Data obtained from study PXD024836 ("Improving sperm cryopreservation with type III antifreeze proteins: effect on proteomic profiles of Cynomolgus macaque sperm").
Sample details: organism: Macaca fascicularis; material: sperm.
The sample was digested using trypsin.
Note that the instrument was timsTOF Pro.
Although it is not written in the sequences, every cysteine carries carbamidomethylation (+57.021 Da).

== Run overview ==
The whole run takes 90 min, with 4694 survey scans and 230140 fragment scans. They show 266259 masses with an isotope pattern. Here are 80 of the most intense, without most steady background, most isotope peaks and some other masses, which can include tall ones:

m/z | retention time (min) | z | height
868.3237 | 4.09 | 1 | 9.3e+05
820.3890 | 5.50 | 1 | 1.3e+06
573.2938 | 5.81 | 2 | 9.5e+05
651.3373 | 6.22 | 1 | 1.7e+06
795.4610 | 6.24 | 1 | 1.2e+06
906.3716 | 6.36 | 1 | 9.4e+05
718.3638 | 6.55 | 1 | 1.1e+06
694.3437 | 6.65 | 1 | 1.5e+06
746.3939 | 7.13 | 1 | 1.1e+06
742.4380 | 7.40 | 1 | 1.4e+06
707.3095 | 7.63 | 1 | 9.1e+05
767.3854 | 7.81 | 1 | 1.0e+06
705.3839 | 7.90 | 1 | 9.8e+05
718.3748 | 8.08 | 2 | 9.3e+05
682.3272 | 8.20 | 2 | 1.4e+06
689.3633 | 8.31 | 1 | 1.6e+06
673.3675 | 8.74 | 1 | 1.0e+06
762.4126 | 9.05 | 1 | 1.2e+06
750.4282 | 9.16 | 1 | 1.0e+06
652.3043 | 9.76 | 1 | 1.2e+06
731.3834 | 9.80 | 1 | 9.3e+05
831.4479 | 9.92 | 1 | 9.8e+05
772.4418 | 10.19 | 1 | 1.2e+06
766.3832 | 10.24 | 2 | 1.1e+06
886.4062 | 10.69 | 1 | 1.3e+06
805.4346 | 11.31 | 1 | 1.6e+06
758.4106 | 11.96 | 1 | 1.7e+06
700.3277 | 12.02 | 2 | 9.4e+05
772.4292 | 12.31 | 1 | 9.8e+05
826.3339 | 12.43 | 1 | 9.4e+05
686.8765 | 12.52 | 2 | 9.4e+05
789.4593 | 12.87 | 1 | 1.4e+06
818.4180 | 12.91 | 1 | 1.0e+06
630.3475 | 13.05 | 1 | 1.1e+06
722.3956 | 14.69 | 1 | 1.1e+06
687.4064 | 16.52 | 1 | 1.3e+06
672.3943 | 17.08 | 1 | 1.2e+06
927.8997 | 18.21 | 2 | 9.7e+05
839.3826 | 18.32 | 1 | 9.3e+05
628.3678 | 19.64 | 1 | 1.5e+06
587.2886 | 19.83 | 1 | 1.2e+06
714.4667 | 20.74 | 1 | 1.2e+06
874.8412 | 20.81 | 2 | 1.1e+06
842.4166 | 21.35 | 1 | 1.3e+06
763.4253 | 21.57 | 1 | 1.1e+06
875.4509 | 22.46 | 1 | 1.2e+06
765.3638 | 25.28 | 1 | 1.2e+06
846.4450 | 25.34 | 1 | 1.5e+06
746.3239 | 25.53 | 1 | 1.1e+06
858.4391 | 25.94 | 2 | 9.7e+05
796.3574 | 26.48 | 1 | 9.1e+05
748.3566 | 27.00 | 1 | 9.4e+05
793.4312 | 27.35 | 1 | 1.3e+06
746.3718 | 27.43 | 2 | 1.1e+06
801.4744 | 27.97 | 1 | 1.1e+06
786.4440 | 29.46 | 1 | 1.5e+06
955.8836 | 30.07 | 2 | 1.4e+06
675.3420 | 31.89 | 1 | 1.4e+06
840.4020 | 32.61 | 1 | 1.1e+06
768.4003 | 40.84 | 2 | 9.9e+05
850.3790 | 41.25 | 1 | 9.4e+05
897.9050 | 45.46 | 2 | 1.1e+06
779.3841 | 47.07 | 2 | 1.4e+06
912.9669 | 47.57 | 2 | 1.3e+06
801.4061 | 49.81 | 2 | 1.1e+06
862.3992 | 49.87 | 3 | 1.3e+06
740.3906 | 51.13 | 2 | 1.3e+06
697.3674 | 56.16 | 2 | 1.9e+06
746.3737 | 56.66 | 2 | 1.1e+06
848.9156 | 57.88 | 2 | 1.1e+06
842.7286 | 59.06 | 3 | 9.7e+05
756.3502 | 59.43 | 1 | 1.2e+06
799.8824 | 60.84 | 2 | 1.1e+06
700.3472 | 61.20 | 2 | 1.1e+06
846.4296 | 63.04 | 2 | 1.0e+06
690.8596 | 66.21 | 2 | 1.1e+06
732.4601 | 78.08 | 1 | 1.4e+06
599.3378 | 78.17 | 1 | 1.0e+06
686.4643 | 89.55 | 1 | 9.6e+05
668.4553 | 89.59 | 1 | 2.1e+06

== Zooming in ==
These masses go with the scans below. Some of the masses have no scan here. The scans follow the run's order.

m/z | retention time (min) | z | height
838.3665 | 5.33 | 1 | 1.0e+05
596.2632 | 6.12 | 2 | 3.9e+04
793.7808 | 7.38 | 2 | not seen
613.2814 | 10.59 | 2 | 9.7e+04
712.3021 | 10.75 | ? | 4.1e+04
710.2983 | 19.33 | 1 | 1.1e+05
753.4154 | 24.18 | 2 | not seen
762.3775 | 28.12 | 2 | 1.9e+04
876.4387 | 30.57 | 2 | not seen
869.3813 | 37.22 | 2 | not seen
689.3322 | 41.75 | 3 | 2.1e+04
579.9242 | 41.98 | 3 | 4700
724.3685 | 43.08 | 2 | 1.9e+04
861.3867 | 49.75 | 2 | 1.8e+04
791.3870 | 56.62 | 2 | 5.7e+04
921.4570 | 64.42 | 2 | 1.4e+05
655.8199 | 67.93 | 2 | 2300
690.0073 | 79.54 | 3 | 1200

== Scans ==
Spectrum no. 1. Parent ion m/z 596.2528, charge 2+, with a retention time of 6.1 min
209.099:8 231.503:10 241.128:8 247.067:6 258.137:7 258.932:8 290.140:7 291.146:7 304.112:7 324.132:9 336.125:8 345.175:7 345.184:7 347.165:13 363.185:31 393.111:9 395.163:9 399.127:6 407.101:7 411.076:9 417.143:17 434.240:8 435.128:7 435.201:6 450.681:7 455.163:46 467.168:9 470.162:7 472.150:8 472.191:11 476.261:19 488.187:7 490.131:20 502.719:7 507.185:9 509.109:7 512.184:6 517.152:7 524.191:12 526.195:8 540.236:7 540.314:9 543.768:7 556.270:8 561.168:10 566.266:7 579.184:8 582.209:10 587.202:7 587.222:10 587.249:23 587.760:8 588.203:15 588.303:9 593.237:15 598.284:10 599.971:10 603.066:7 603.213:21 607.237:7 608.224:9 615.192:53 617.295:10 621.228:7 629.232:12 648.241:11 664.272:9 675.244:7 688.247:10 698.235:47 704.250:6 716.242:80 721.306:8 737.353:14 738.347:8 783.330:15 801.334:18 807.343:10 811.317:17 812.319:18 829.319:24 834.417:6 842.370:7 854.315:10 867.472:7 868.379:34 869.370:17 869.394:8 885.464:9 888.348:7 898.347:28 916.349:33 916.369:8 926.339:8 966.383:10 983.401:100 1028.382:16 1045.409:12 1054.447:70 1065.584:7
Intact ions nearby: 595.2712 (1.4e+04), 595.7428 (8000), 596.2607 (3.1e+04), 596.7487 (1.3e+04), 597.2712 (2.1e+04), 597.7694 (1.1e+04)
Likeliest peptide: HADMCTLSEK (almost certain, 99%)
Fragment annotation: 363.185 is y3, 476.261 is y4, 737.353 is y6, 868.379 is y7, 983.401 is y8, 1054.447 is y9, 209.099 is b2, 324.132 is b3, 455.163 is b4, 615.192 is b5, 716.242 is b6, 829.319 is b7, 916.369 is b8, 1045.409 is b9, 258.137 is y2-H2O, 345.175 is y3-H2O, 966.383 is y8-NH3, 698.235 is b6-H2O, 811.317 is b7-H2O, 898.347 is b8-H2O, 587.202 is a5, 688.247 is a6, 801.334 is a7, 587.249 is prec-H2O^2, 407.101 is int. DMC

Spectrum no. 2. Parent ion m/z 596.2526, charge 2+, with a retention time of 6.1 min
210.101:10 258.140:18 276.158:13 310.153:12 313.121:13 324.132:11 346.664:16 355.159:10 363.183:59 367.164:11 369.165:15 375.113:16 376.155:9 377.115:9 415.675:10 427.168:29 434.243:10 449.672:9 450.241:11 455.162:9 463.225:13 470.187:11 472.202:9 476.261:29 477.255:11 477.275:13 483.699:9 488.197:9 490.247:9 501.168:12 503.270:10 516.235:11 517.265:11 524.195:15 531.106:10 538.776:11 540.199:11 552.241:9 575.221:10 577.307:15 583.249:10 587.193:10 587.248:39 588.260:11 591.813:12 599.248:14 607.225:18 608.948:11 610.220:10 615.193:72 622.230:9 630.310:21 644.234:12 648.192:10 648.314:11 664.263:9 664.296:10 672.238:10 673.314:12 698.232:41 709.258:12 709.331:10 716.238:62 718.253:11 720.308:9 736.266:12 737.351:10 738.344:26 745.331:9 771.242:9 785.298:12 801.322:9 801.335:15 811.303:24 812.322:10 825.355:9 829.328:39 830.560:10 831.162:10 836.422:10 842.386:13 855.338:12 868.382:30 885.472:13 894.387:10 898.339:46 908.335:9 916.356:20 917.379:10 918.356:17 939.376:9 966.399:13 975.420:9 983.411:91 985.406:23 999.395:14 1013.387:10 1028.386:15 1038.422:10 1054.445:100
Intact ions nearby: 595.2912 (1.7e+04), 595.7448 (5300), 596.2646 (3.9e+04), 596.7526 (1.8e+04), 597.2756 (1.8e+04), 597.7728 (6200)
The same precursor as scan 1 and at about the same time. Recurring here: that scan's b7, b8, y3, y4, y6, y7, y8 and y9.
Likeliest peptide: HADMCTLSEK (almost certain, 99%)
Fragment annotation: 276.158 is y2, 363.183 is y3, 476.261 is y4, 577.307 is y5, 737.351 is y6, 868.382 is y7, 983.411 is y8, 1054.445 is y9, 324.132 is b3, 455.162 is b4, 615.193 is b5, 716.238 is b6, 829.328 is b7, 916.356 is b8, 258.140 is y2-H2O, 720.308 is y6-NH3, 966.399 is y8-NH3, 483.699 is y8-NH3^2, 698.232 is b6-H2O, 811.303 is b7-H2O, 898.339 is b8-H2O, 449.672 is b8-H2O^2, 801.335 is a7, 587.248 is prec-H2O^2

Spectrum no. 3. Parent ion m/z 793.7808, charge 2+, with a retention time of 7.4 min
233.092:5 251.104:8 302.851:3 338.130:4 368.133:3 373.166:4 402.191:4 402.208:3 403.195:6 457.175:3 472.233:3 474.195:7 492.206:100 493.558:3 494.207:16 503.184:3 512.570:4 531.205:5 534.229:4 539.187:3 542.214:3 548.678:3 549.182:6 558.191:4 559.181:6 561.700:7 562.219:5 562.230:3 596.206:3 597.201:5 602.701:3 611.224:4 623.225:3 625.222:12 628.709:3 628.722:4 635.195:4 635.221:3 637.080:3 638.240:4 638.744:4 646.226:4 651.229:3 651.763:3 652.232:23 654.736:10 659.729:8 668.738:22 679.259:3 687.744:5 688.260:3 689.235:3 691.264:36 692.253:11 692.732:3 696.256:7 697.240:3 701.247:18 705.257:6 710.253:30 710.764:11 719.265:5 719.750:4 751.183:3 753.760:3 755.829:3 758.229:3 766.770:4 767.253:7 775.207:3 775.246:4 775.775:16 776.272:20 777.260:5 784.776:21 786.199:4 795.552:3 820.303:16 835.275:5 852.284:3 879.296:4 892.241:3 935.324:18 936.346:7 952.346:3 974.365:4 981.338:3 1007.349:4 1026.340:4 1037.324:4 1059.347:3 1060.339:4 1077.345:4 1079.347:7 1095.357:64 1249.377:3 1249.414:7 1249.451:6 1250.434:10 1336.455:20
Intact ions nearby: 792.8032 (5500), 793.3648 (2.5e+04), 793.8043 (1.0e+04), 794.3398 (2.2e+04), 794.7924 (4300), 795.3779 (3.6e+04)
Likeliest peptide: GKDTCEEDCPGSTM (almost certain, 99%)
Fragment annotation: 251.104 is y2, 338.130 is y3, 492.206 is y5, 652.232 is y6, 767.253 is y7, 402.191 is b4, 562.230 is b5, 691.264 is b6, 820.303 is b7, 935.324 is b8, 1095.357 is b9, 1249.451 is b11, 625.222 is b11^2, 1336.455 is b12, 668.738 is b12^2, 719.265 is b13^2, 233.092 is y2-H2O, 474.195 is y5-H2O, 1007.349 is y9-H2O, 1077.345 is b9-H2O, 539.187 is b9-H2O^2, 659.729 is b12-H2O^2, 710.253 is b13-H2O^2, 710.764 is b13-NH3^2, 534.229 is a5, 784.776 is prec-H2O^2

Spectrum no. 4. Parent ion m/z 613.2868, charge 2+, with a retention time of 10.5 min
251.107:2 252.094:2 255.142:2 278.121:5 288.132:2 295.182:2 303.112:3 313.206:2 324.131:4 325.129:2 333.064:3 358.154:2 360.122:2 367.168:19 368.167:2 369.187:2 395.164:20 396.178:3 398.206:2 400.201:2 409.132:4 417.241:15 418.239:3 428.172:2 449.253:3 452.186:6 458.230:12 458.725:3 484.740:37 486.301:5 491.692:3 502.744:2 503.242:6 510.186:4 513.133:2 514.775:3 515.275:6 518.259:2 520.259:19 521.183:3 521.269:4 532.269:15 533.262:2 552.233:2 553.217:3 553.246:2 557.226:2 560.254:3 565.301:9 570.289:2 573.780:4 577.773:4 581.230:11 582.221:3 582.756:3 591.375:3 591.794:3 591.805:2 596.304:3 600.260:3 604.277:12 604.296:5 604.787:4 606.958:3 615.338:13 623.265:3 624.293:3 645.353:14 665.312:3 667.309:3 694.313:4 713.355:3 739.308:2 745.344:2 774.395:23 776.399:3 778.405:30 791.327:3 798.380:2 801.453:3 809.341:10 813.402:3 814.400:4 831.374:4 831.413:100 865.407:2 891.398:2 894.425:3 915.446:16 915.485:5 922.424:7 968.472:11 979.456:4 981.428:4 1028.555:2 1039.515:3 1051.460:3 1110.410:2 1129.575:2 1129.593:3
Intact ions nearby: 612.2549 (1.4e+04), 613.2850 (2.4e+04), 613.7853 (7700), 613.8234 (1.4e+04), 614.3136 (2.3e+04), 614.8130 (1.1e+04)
Likeliest peptide: ADAHGELDLER (almost certain, 99%)
Fragment annotation: 417.241 is y3, 532.269 is y4, 645.353 is y5, 774.395 is y6, 831.413 is y7, 968.472 is y8, 484.740 is y8^2, 1039.515 is y9, 520.259 is y9^2, 577.773 is y10^2, 395.164 is b4, 452.186 is b5, 581.230 is b6, 694.313 is b7, 809.341 is b8, 922.424 is b9, 1051.460 is b10, 813.402 is y7-H2O, 791.327 is b8-H2O, 367.168 is a4, 894.425 is a9, 604.277 is prec-H2O^2, 324.131 is int. DAH

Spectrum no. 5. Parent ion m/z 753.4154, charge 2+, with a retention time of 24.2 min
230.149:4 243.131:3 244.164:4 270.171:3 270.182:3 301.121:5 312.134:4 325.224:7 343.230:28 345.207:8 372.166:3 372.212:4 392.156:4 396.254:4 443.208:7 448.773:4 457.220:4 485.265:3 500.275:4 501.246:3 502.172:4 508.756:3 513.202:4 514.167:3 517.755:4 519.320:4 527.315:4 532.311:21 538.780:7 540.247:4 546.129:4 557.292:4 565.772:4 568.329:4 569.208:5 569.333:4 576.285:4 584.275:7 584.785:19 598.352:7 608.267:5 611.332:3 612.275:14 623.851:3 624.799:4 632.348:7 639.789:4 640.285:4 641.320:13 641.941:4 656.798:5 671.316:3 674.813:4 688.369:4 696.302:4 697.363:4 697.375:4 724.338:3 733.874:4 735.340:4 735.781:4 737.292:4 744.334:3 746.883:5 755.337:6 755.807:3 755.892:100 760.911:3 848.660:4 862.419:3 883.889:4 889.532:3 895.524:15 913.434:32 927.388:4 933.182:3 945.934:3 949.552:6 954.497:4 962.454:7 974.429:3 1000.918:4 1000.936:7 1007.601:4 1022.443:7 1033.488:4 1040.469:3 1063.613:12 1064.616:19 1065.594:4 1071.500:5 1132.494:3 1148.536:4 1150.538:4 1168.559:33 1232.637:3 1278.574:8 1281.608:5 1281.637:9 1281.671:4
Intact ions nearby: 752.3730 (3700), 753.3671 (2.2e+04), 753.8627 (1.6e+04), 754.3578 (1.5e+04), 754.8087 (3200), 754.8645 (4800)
Likeliest peptide: IEEAPAPGIKPEVR (about even, 40%)
Fragment annotation: 500.275 is y4, 895.524 is y8, 1063.613 is y10, 532.311 is y10^2, 632.348 is y12^2, 243.131 is b2, 443.208 is b4, 1232.637 is b12

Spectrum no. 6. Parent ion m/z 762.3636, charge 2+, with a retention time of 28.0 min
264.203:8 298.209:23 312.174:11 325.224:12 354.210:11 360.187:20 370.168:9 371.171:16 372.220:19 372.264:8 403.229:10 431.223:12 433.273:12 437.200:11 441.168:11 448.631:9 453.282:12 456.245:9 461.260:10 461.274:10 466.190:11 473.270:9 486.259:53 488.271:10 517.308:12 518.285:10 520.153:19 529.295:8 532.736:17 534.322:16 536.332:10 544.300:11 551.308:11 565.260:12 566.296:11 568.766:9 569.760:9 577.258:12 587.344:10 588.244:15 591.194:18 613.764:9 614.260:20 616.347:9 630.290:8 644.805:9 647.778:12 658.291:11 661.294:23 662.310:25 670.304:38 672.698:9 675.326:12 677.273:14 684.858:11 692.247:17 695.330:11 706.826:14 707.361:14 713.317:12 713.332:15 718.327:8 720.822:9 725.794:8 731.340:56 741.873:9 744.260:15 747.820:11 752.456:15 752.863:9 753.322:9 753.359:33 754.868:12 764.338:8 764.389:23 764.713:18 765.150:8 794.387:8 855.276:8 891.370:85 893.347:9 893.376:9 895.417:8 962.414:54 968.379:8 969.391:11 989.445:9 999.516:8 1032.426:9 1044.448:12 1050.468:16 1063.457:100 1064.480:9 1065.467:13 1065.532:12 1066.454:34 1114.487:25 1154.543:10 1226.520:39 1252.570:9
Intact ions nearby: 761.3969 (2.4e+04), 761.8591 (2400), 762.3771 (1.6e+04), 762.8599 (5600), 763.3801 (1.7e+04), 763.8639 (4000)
Likeliest peptide: LALYTACGGMNPQK (almost certain, 99%)
Fragment annotation: 372.220 is y3, 486.259 is y4, 731.340 is y7, 891.370 is y8, 962.414 is y9, 1063.457 is y10, 1226.520 is y11, 613.764 is y11^2, 670.304 is y12^2, 298.209 is b3, 461.274 is b4, 354.210 is y3-H2O, 661.294 is y12-H2O^2, 544.300 is b5-H2O, 433.273 is a4, 753.359 is prec-H2O^2

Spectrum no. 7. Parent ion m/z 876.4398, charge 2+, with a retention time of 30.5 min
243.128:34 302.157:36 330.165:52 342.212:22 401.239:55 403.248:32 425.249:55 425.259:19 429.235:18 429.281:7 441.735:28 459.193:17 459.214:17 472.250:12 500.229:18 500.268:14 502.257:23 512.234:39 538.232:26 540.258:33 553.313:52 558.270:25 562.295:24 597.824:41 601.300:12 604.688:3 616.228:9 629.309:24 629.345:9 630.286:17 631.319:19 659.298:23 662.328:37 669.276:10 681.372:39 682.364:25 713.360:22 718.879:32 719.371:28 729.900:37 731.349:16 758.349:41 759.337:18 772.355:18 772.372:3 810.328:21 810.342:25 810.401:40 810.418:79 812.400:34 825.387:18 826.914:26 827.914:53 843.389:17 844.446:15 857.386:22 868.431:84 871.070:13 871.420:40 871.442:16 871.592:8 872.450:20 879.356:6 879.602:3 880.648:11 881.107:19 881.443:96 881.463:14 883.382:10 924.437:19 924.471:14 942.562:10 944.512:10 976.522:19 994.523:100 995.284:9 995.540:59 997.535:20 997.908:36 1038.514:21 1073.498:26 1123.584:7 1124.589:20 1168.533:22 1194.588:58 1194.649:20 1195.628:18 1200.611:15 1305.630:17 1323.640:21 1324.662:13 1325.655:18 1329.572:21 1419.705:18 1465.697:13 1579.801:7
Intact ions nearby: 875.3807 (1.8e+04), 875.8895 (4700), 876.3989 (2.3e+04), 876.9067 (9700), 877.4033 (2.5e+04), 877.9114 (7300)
Likeliest peptide: VSELEAELAEQQHLR (almost certain, 99%)
Fragment annotation: 425.259 is y3, 553.313 is y4, 681.372 is y5, 810.418 is y6, 881.463 is y7, 994.523 is y8, 1123.584 is y9, 562.295 is y9^2, 597.824 is y10^2, 1323.640 is y11, 662.328 is y11^2, 718.879 is y12^2, 826.914 is y14^2, 429.235 is b4, 558.270 is b5, 629.309 is b6, 758.349 is b7, 871.442 is b8, 976.522 is y8-H2O, 1305.630 is y11-H2O, 1419.705 is y12-NH3, 540.258 is b5-H2O, 924.471 is b9-H2O, 401.239 is a4, 330.165 is int. SEL

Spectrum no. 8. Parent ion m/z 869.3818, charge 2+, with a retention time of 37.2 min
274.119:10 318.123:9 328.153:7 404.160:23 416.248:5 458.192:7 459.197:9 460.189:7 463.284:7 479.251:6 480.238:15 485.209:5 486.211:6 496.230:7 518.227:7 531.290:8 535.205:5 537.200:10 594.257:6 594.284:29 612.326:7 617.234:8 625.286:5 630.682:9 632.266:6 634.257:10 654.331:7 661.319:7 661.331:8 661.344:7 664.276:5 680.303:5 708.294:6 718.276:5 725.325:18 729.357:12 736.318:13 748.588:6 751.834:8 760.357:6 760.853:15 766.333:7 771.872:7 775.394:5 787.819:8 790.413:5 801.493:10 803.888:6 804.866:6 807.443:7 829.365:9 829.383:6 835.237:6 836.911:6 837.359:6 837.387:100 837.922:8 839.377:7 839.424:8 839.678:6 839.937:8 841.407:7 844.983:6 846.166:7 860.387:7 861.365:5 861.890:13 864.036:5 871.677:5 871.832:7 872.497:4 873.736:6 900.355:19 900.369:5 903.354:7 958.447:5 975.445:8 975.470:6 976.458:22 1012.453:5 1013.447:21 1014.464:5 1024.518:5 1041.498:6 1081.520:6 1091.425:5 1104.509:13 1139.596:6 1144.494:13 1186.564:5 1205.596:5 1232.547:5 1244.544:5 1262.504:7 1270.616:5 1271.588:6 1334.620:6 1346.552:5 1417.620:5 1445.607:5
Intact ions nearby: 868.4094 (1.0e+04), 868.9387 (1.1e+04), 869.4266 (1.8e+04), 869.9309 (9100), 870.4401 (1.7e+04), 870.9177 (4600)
Likeliest peptide: MSGQMVEHLMNSVM[Oxidation]K (almost certain, 98%)
Fragment annotation: 594.284 is y5, 725.325 is y6, 975.470 is y8, 1104.509 is y9, 1334.620 is y11, 760.357 is y13^2, 803.888 is y14^2, 404.160 is b4, 535.205 is b5, 634.257 is b6, 900.369 is b8, 1013.447 is b9, 1144.494 is b10, 416.248 is y4-CH4SO, 661.331 is y6-CH4SO, 708.294 is y6-NH3, 958.447 is y8-NH3, 1186.564 is y10-NH3, 1270.616 is y11-CH4SO, 751.834 is y13-NH3^2, 771.872 is y14-CH4SO^2, 617.234 is b6-NH3, 664.276 is b12-H2O^2, 787.819 is b14-NH3^2, 837.387 is prec-CH4SO^2, 860.387 is prec-H2O^2, 496.230 is int. HLMN

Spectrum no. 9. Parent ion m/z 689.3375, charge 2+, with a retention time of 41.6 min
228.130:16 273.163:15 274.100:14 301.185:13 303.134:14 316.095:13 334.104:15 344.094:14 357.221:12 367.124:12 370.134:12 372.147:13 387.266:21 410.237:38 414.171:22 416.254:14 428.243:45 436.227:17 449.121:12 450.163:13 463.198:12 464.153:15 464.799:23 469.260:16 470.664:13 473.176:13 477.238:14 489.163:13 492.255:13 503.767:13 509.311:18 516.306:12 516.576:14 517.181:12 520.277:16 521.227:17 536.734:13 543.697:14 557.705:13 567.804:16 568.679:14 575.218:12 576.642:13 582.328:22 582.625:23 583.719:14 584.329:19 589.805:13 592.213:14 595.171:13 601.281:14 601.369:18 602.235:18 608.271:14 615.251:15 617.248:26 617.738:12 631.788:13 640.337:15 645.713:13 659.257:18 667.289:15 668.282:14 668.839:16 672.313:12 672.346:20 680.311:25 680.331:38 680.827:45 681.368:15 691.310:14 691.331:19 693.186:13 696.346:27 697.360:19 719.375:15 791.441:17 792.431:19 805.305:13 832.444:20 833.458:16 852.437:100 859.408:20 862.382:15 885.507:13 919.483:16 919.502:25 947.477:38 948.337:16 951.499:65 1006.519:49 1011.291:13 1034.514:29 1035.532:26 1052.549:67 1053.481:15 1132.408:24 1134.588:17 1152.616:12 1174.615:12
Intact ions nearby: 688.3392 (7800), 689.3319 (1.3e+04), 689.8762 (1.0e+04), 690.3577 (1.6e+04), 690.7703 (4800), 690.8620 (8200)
Likeliest peptide: QDGASQFQEVIR (less likely, 35%)
Fragment annotation: 387.266 is y3, 516.306 is y4, 791.441 is y6, 919.502 is y7, 1006.519 is y8, 503.767 is y8^2, 1134.588 is y10, 567.804 is y10^2, 372.147 is b4, 862.382 is b8, 680.331 is prec-H2O^2, 680.827 is prec-NH3^2

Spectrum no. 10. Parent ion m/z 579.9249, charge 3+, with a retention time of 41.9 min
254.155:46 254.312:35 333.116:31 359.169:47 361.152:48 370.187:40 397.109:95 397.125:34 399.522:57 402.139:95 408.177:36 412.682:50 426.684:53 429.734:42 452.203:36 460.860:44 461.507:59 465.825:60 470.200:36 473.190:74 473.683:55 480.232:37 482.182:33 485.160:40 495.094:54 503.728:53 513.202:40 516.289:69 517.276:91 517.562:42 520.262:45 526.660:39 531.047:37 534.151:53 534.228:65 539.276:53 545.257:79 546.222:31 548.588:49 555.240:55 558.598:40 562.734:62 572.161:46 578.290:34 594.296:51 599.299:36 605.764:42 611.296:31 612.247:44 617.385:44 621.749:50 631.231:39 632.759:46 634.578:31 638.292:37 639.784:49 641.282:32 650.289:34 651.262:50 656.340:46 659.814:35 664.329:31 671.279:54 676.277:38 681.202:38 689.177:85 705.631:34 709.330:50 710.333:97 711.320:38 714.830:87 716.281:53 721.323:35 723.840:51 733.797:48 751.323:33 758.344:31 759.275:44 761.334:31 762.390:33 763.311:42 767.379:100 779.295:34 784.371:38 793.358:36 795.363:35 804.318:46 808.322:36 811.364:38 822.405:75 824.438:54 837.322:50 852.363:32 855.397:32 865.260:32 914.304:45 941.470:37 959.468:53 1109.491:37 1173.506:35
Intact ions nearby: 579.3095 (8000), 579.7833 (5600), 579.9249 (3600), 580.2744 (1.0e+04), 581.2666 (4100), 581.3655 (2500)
Likeliest peptide: M[Oxidation]SGQMVEHLMNSVMK (more likely than not, 80%)
Fragment annotation: 578.290 is y5, 709.330 is y6, 822.405 is y7, 959.468 is y8, 480.232 is y8^2, 594.296 is y10^2, 659.814 is y11^2, 723.840 is y12^2, 779.295 is b7, 941.470 is y8-H2O, 714.830 is y12-H2O^2, 402.139 is b4-H2O, 852.363 is b8-CH4SO

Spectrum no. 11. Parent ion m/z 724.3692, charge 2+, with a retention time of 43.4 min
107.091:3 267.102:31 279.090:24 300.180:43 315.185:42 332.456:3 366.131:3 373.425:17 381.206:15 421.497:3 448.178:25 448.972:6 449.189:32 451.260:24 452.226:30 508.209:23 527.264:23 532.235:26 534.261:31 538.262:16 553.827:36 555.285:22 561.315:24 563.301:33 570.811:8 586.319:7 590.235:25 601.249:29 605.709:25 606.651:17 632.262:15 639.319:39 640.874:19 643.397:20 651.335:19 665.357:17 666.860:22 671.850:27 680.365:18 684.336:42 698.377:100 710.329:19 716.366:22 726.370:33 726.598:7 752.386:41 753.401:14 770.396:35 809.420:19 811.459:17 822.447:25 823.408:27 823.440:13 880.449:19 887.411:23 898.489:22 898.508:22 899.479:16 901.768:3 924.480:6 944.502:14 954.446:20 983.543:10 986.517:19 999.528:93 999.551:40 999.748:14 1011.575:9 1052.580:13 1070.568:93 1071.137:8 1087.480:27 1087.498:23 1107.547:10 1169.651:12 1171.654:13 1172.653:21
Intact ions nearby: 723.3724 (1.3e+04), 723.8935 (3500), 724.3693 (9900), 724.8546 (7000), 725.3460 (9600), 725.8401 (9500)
Likeliest peptide: DYVATSIHEAITK (almost certain, 99%)
Fragment annotation: 561.315 is y5, 698.377 is y6, 811.459 is y7, 898.508 is y8, 999.551 is y9, 1070.568 is y10, 1169.651 is y11, 666.860 is y12^2, 279.090 is b2, 887.411 is b8, 1087.498 is b10, 680.365 is y6-H2O, 1052.580 is y10-H2O, 532.235 is b5-H2O

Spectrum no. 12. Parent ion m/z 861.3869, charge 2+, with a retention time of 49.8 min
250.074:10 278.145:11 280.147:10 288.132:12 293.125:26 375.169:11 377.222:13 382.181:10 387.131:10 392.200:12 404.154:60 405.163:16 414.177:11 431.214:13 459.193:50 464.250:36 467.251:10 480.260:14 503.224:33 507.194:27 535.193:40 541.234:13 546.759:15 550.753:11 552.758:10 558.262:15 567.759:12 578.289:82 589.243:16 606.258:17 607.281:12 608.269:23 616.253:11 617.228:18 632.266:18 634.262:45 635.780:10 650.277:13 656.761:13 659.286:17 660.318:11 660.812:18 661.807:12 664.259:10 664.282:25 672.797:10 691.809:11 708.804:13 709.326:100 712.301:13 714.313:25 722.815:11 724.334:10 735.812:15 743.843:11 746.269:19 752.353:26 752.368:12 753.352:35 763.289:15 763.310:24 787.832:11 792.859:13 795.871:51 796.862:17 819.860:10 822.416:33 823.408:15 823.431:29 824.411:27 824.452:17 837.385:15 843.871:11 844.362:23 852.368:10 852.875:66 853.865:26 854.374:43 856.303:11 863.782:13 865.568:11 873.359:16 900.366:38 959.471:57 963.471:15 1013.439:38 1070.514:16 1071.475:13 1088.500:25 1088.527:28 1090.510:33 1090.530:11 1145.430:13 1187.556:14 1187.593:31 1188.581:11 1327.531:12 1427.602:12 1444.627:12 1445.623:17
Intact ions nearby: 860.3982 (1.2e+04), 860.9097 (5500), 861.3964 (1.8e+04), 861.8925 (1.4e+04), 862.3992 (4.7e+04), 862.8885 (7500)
Against scan 8, this peptide measures about 15.99 Da lighter. The peaks in common include scan 8's b4, b5, b6, b8 and b9. Shifted by that mass, divided by the ion's charge: that scan's y5 to 578.289, y6 to 709.326, y8 to 959.471, y9 to 1088.527, y13^2 to 752.353.
Likeliest peptide: MSGQMVEHLMNSVMK (almost certain, 99%)
Fragment annotation: 377.222 is y3, 464.250 is y4, 578.289 is y5, 709.326 is y6, 822.416 is y7, 959.471 is y8, 1088.527 is y9, 1187.593 is y10, 752.353 is y13^2, 795.871 is y14^2, 404.154 is b4, 535.193 is b5, 634.262 is b6, 763.310 is b7, 900.366 is b8, 1013.439 is b9, 1444.627 is b13, 722.815 is b13^2, 1070.514 is y9-H2O, 1071.475 is y9-NH3, 743.843 is y13-NH3^2, 387.131 is b4-NH3, 616.253 is b6-H2O, 617.228 is b6-NH3, 746.269 is b7-NH3, 1327.531 is b12-H2O, 664.282 is b12-H2O^2, 1427.602 is b13-NH3, 714.313 is b13-NH3^2, 852.368 is prec-H2O^2, 852.875 is prec-NH3^2, 1445.623 is b13 13C

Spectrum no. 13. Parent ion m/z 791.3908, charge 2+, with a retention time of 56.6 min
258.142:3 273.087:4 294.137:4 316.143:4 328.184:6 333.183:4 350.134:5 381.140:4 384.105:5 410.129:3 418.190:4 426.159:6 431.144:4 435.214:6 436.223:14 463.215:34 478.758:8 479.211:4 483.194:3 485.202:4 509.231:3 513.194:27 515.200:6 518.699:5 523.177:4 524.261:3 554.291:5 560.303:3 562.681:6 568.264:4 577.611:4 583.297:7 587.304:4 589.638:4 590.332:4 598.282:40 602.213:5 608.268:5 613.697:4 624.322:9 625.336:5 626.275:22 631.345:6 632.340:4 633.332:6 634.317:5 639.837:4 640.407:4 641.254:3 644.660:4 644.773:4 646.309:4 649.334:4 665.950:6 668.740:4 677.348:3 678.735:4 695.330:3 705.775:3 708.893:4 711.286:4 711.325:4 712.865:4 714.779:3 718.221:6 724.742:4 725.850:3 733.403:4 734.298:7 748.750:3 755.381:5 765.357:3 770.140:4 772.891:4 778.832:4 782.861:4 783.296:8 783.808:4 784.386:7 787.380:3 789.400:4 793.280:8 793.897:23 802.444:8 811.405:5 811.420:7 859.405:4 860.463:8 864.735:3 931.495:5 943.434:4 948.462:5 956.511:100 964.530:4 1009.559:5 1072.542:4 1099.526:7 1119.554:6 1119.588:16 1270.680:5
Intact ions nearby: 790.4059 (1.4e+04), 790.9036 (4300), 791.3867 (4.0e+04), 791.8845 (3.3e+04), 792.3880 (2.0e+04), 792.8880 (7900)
Likeliest peptide: ISDFYPGAVEVAWK (less likely, 35%)
Fragment annotation: 632.340 is y5, 802.444 is y7, 956.511 is y9, 478.758 is y9^2, 1119.588 is y10, 560.303 is y10^2, 316.143 is b3, 463.215 is b4, 626.275 is b5, 725.850 is y13-H2O^2, 608.268 is b5-H2O, 598.282 is a5, 328.184 is int. VEV, 350.134 is int. SDF, 513.194 is int. SDFY

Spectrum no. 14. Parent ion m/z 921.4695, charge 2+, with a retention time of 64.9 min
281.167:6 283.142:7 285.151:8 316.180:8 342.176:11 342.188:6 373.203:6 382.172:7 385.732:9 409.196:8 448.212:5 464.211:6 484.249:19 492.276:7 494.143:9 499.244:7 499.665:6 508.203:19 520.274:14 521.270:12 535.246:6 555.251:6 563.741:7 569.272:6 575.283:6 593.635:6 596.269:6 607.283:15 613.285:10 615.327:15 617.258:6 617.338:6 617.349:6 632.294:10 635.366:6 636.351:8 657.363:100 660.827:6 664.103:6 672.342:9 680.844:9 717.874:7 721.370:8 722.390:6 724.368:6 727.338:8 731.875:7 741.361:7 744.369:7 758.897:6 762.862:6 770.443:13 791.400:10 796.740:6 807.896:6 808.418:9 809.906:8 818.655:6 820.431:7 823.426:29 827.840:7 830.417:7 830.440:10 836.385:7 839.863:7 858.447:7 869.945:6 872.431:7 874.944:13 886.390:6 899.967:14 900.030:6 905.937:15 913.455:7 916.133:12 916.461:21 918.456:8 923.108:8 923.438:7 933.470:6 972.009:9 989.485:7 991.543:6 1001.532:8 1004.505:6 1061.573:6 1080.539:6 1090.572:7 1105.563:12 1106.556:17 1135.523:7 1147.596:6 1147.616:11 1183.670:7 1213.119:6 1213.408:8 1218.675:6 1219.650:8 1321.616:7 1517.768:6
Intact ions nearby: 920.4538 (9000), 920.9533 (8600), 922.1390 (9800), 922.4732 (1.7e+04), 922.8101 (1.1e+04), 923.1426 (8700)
Likeliest peptide: NIGVDNPAAK[Carbamyl]VLVDMSR (less likely, 35%)
Fragment annotation: 508.203 is y4, 607.283 is y5, 1061.573 is y9, 615.327 is y11^2, 672.342 is y12^2, 807.896 is y15^2, 285.151 is b3, 499.244 is b5, 613.285 is b6, 1105.563 is b11-NH3

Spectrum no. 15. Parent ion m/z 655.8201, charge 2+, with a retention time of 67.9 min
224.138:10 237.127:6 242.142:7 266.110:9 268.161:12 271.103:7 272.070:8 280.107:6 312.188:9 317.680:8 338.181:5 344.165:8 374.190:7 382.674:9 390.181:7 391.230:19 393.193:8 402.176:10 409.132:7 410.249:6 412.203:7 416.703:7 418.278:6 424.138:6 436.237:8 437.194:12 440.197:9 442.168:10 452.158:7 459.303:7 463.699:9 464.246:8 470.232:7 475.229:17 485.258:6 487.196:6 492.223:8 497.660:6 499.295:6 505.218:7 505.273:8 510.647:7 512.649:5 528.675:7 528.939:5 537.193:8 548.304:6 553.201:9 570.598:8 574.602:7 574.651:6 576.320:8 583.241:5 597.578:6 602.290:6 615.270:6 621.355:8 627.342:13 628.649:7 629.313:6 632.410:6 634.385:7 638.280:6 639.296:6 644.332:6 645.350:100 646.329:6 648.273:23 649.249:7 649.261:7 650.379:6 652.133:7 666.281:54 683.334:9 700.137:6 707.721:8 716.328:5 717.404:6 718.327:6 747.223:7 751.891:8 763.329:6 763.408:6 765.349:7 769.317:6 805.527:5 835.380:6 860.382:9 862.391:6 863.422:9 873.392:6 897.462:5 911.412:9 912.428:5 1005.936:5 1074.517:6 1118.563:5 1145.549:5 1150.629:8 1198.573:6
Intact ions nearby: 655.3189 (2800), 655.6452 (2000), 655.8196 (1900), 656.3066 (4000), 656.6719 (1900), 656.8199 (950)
Likeliest peptide: YTCQLPPLTAF (almost certain, 99%)
Fragment annotation: 548.304 is y5, 645.350 is y6, 553.201 is b4, 666.281 is b5, 763.329 is b6, 860.382 is b7, 1074.517 is b9, 1145.549 is b10, 627.342 is y6-H2O, 648.273 is b5-H2O, 649.261 is b5-NH3, 312.188 is int. PLT, 402.176 is int. CQL

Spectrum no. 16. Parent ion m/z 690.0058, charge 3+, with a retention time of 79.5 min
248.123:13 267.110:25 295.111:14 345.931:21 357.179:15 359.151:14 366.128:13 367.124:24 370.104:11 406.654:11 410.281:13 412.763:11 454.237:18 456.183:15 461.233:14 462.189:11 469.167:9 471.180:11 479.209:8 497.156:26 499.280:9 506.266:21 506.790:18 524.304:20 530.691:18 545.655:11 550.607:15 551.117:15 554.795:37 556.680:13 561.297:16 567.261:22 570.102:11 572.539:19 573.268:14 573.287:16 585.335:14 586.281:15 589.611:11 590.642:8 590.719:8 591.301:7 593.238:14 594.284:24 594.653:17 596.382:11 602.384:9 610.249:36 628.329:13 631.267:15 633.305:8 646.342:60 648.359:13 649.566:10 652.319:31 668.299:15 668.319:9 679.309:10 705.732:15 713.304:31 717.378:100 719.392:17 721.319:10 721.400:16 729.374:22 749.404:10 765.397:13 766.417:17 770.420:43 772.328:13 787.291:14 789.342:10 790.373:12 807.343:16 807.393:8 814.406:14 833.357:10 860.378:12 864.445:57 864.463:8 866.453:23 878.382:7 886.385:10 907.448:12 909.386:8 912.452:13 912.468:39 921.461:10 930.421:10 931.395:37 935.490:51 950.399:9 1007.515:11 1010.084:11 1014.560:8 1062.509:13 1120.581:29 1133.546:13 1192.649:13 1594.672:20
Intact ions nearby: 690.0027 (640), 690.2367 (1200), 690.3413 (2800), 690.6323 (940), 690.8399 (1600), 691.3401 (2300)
Likeliest peptide: GATEFATEAALAAFAQETLR (highly likely, 90%)
Fragment annotation: 646.342 is y5, 717.378 is y6, 864.463 is y7, 935.490 is y8, 359.151 is b4, 807.343 is b8, 878.382 is b9, 1062.509 is b11, 1133.546 is b12, 628.329 is y5-H2O, 789.342 is b8-H2O, 860.378 is b9-H2O, 931.395 is b10-H2O

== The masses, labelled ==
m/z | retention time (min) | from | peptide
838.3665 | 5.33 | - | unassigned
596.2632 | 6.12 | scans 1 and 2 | HADMCTLSEK
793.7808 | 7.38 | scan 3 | GKDTCEEDCPGSTM
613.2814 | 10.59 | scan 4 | ADAHGELDLER
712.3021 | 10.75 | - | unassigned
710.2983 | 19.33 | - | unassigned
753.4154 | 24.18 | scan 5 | IEEAPAPGIKPEVR (only a guess)
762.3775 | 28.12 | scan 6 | LALYTACGGMNPQK
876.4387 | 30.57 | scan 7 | VSELEAELAEQQHLR
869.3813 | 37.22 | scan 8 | MSGQMVEHLMNSVM[Oxidation]K
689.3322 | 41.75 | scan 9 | QDGASQFQEVIR (only a guess)
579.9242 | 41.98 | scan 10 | M[Oxidation]SGQMVEHLMNSVMK (uncertain)
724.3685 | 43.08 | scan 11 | DYVATSIHEAITK
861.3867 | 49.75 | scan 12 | MSGQMVEHLMNSVMK
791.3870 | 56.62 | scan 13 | ISDFYPGAVEVAWK (only a guess)
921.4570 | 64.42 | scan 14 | NIGVDNPAAK[Carbamyl]VLVDMSR (only a guess)
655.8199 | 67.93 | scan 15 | YTCQLPPLTAF
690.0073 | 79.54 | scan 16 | GATEFATEAALAAFAQETLR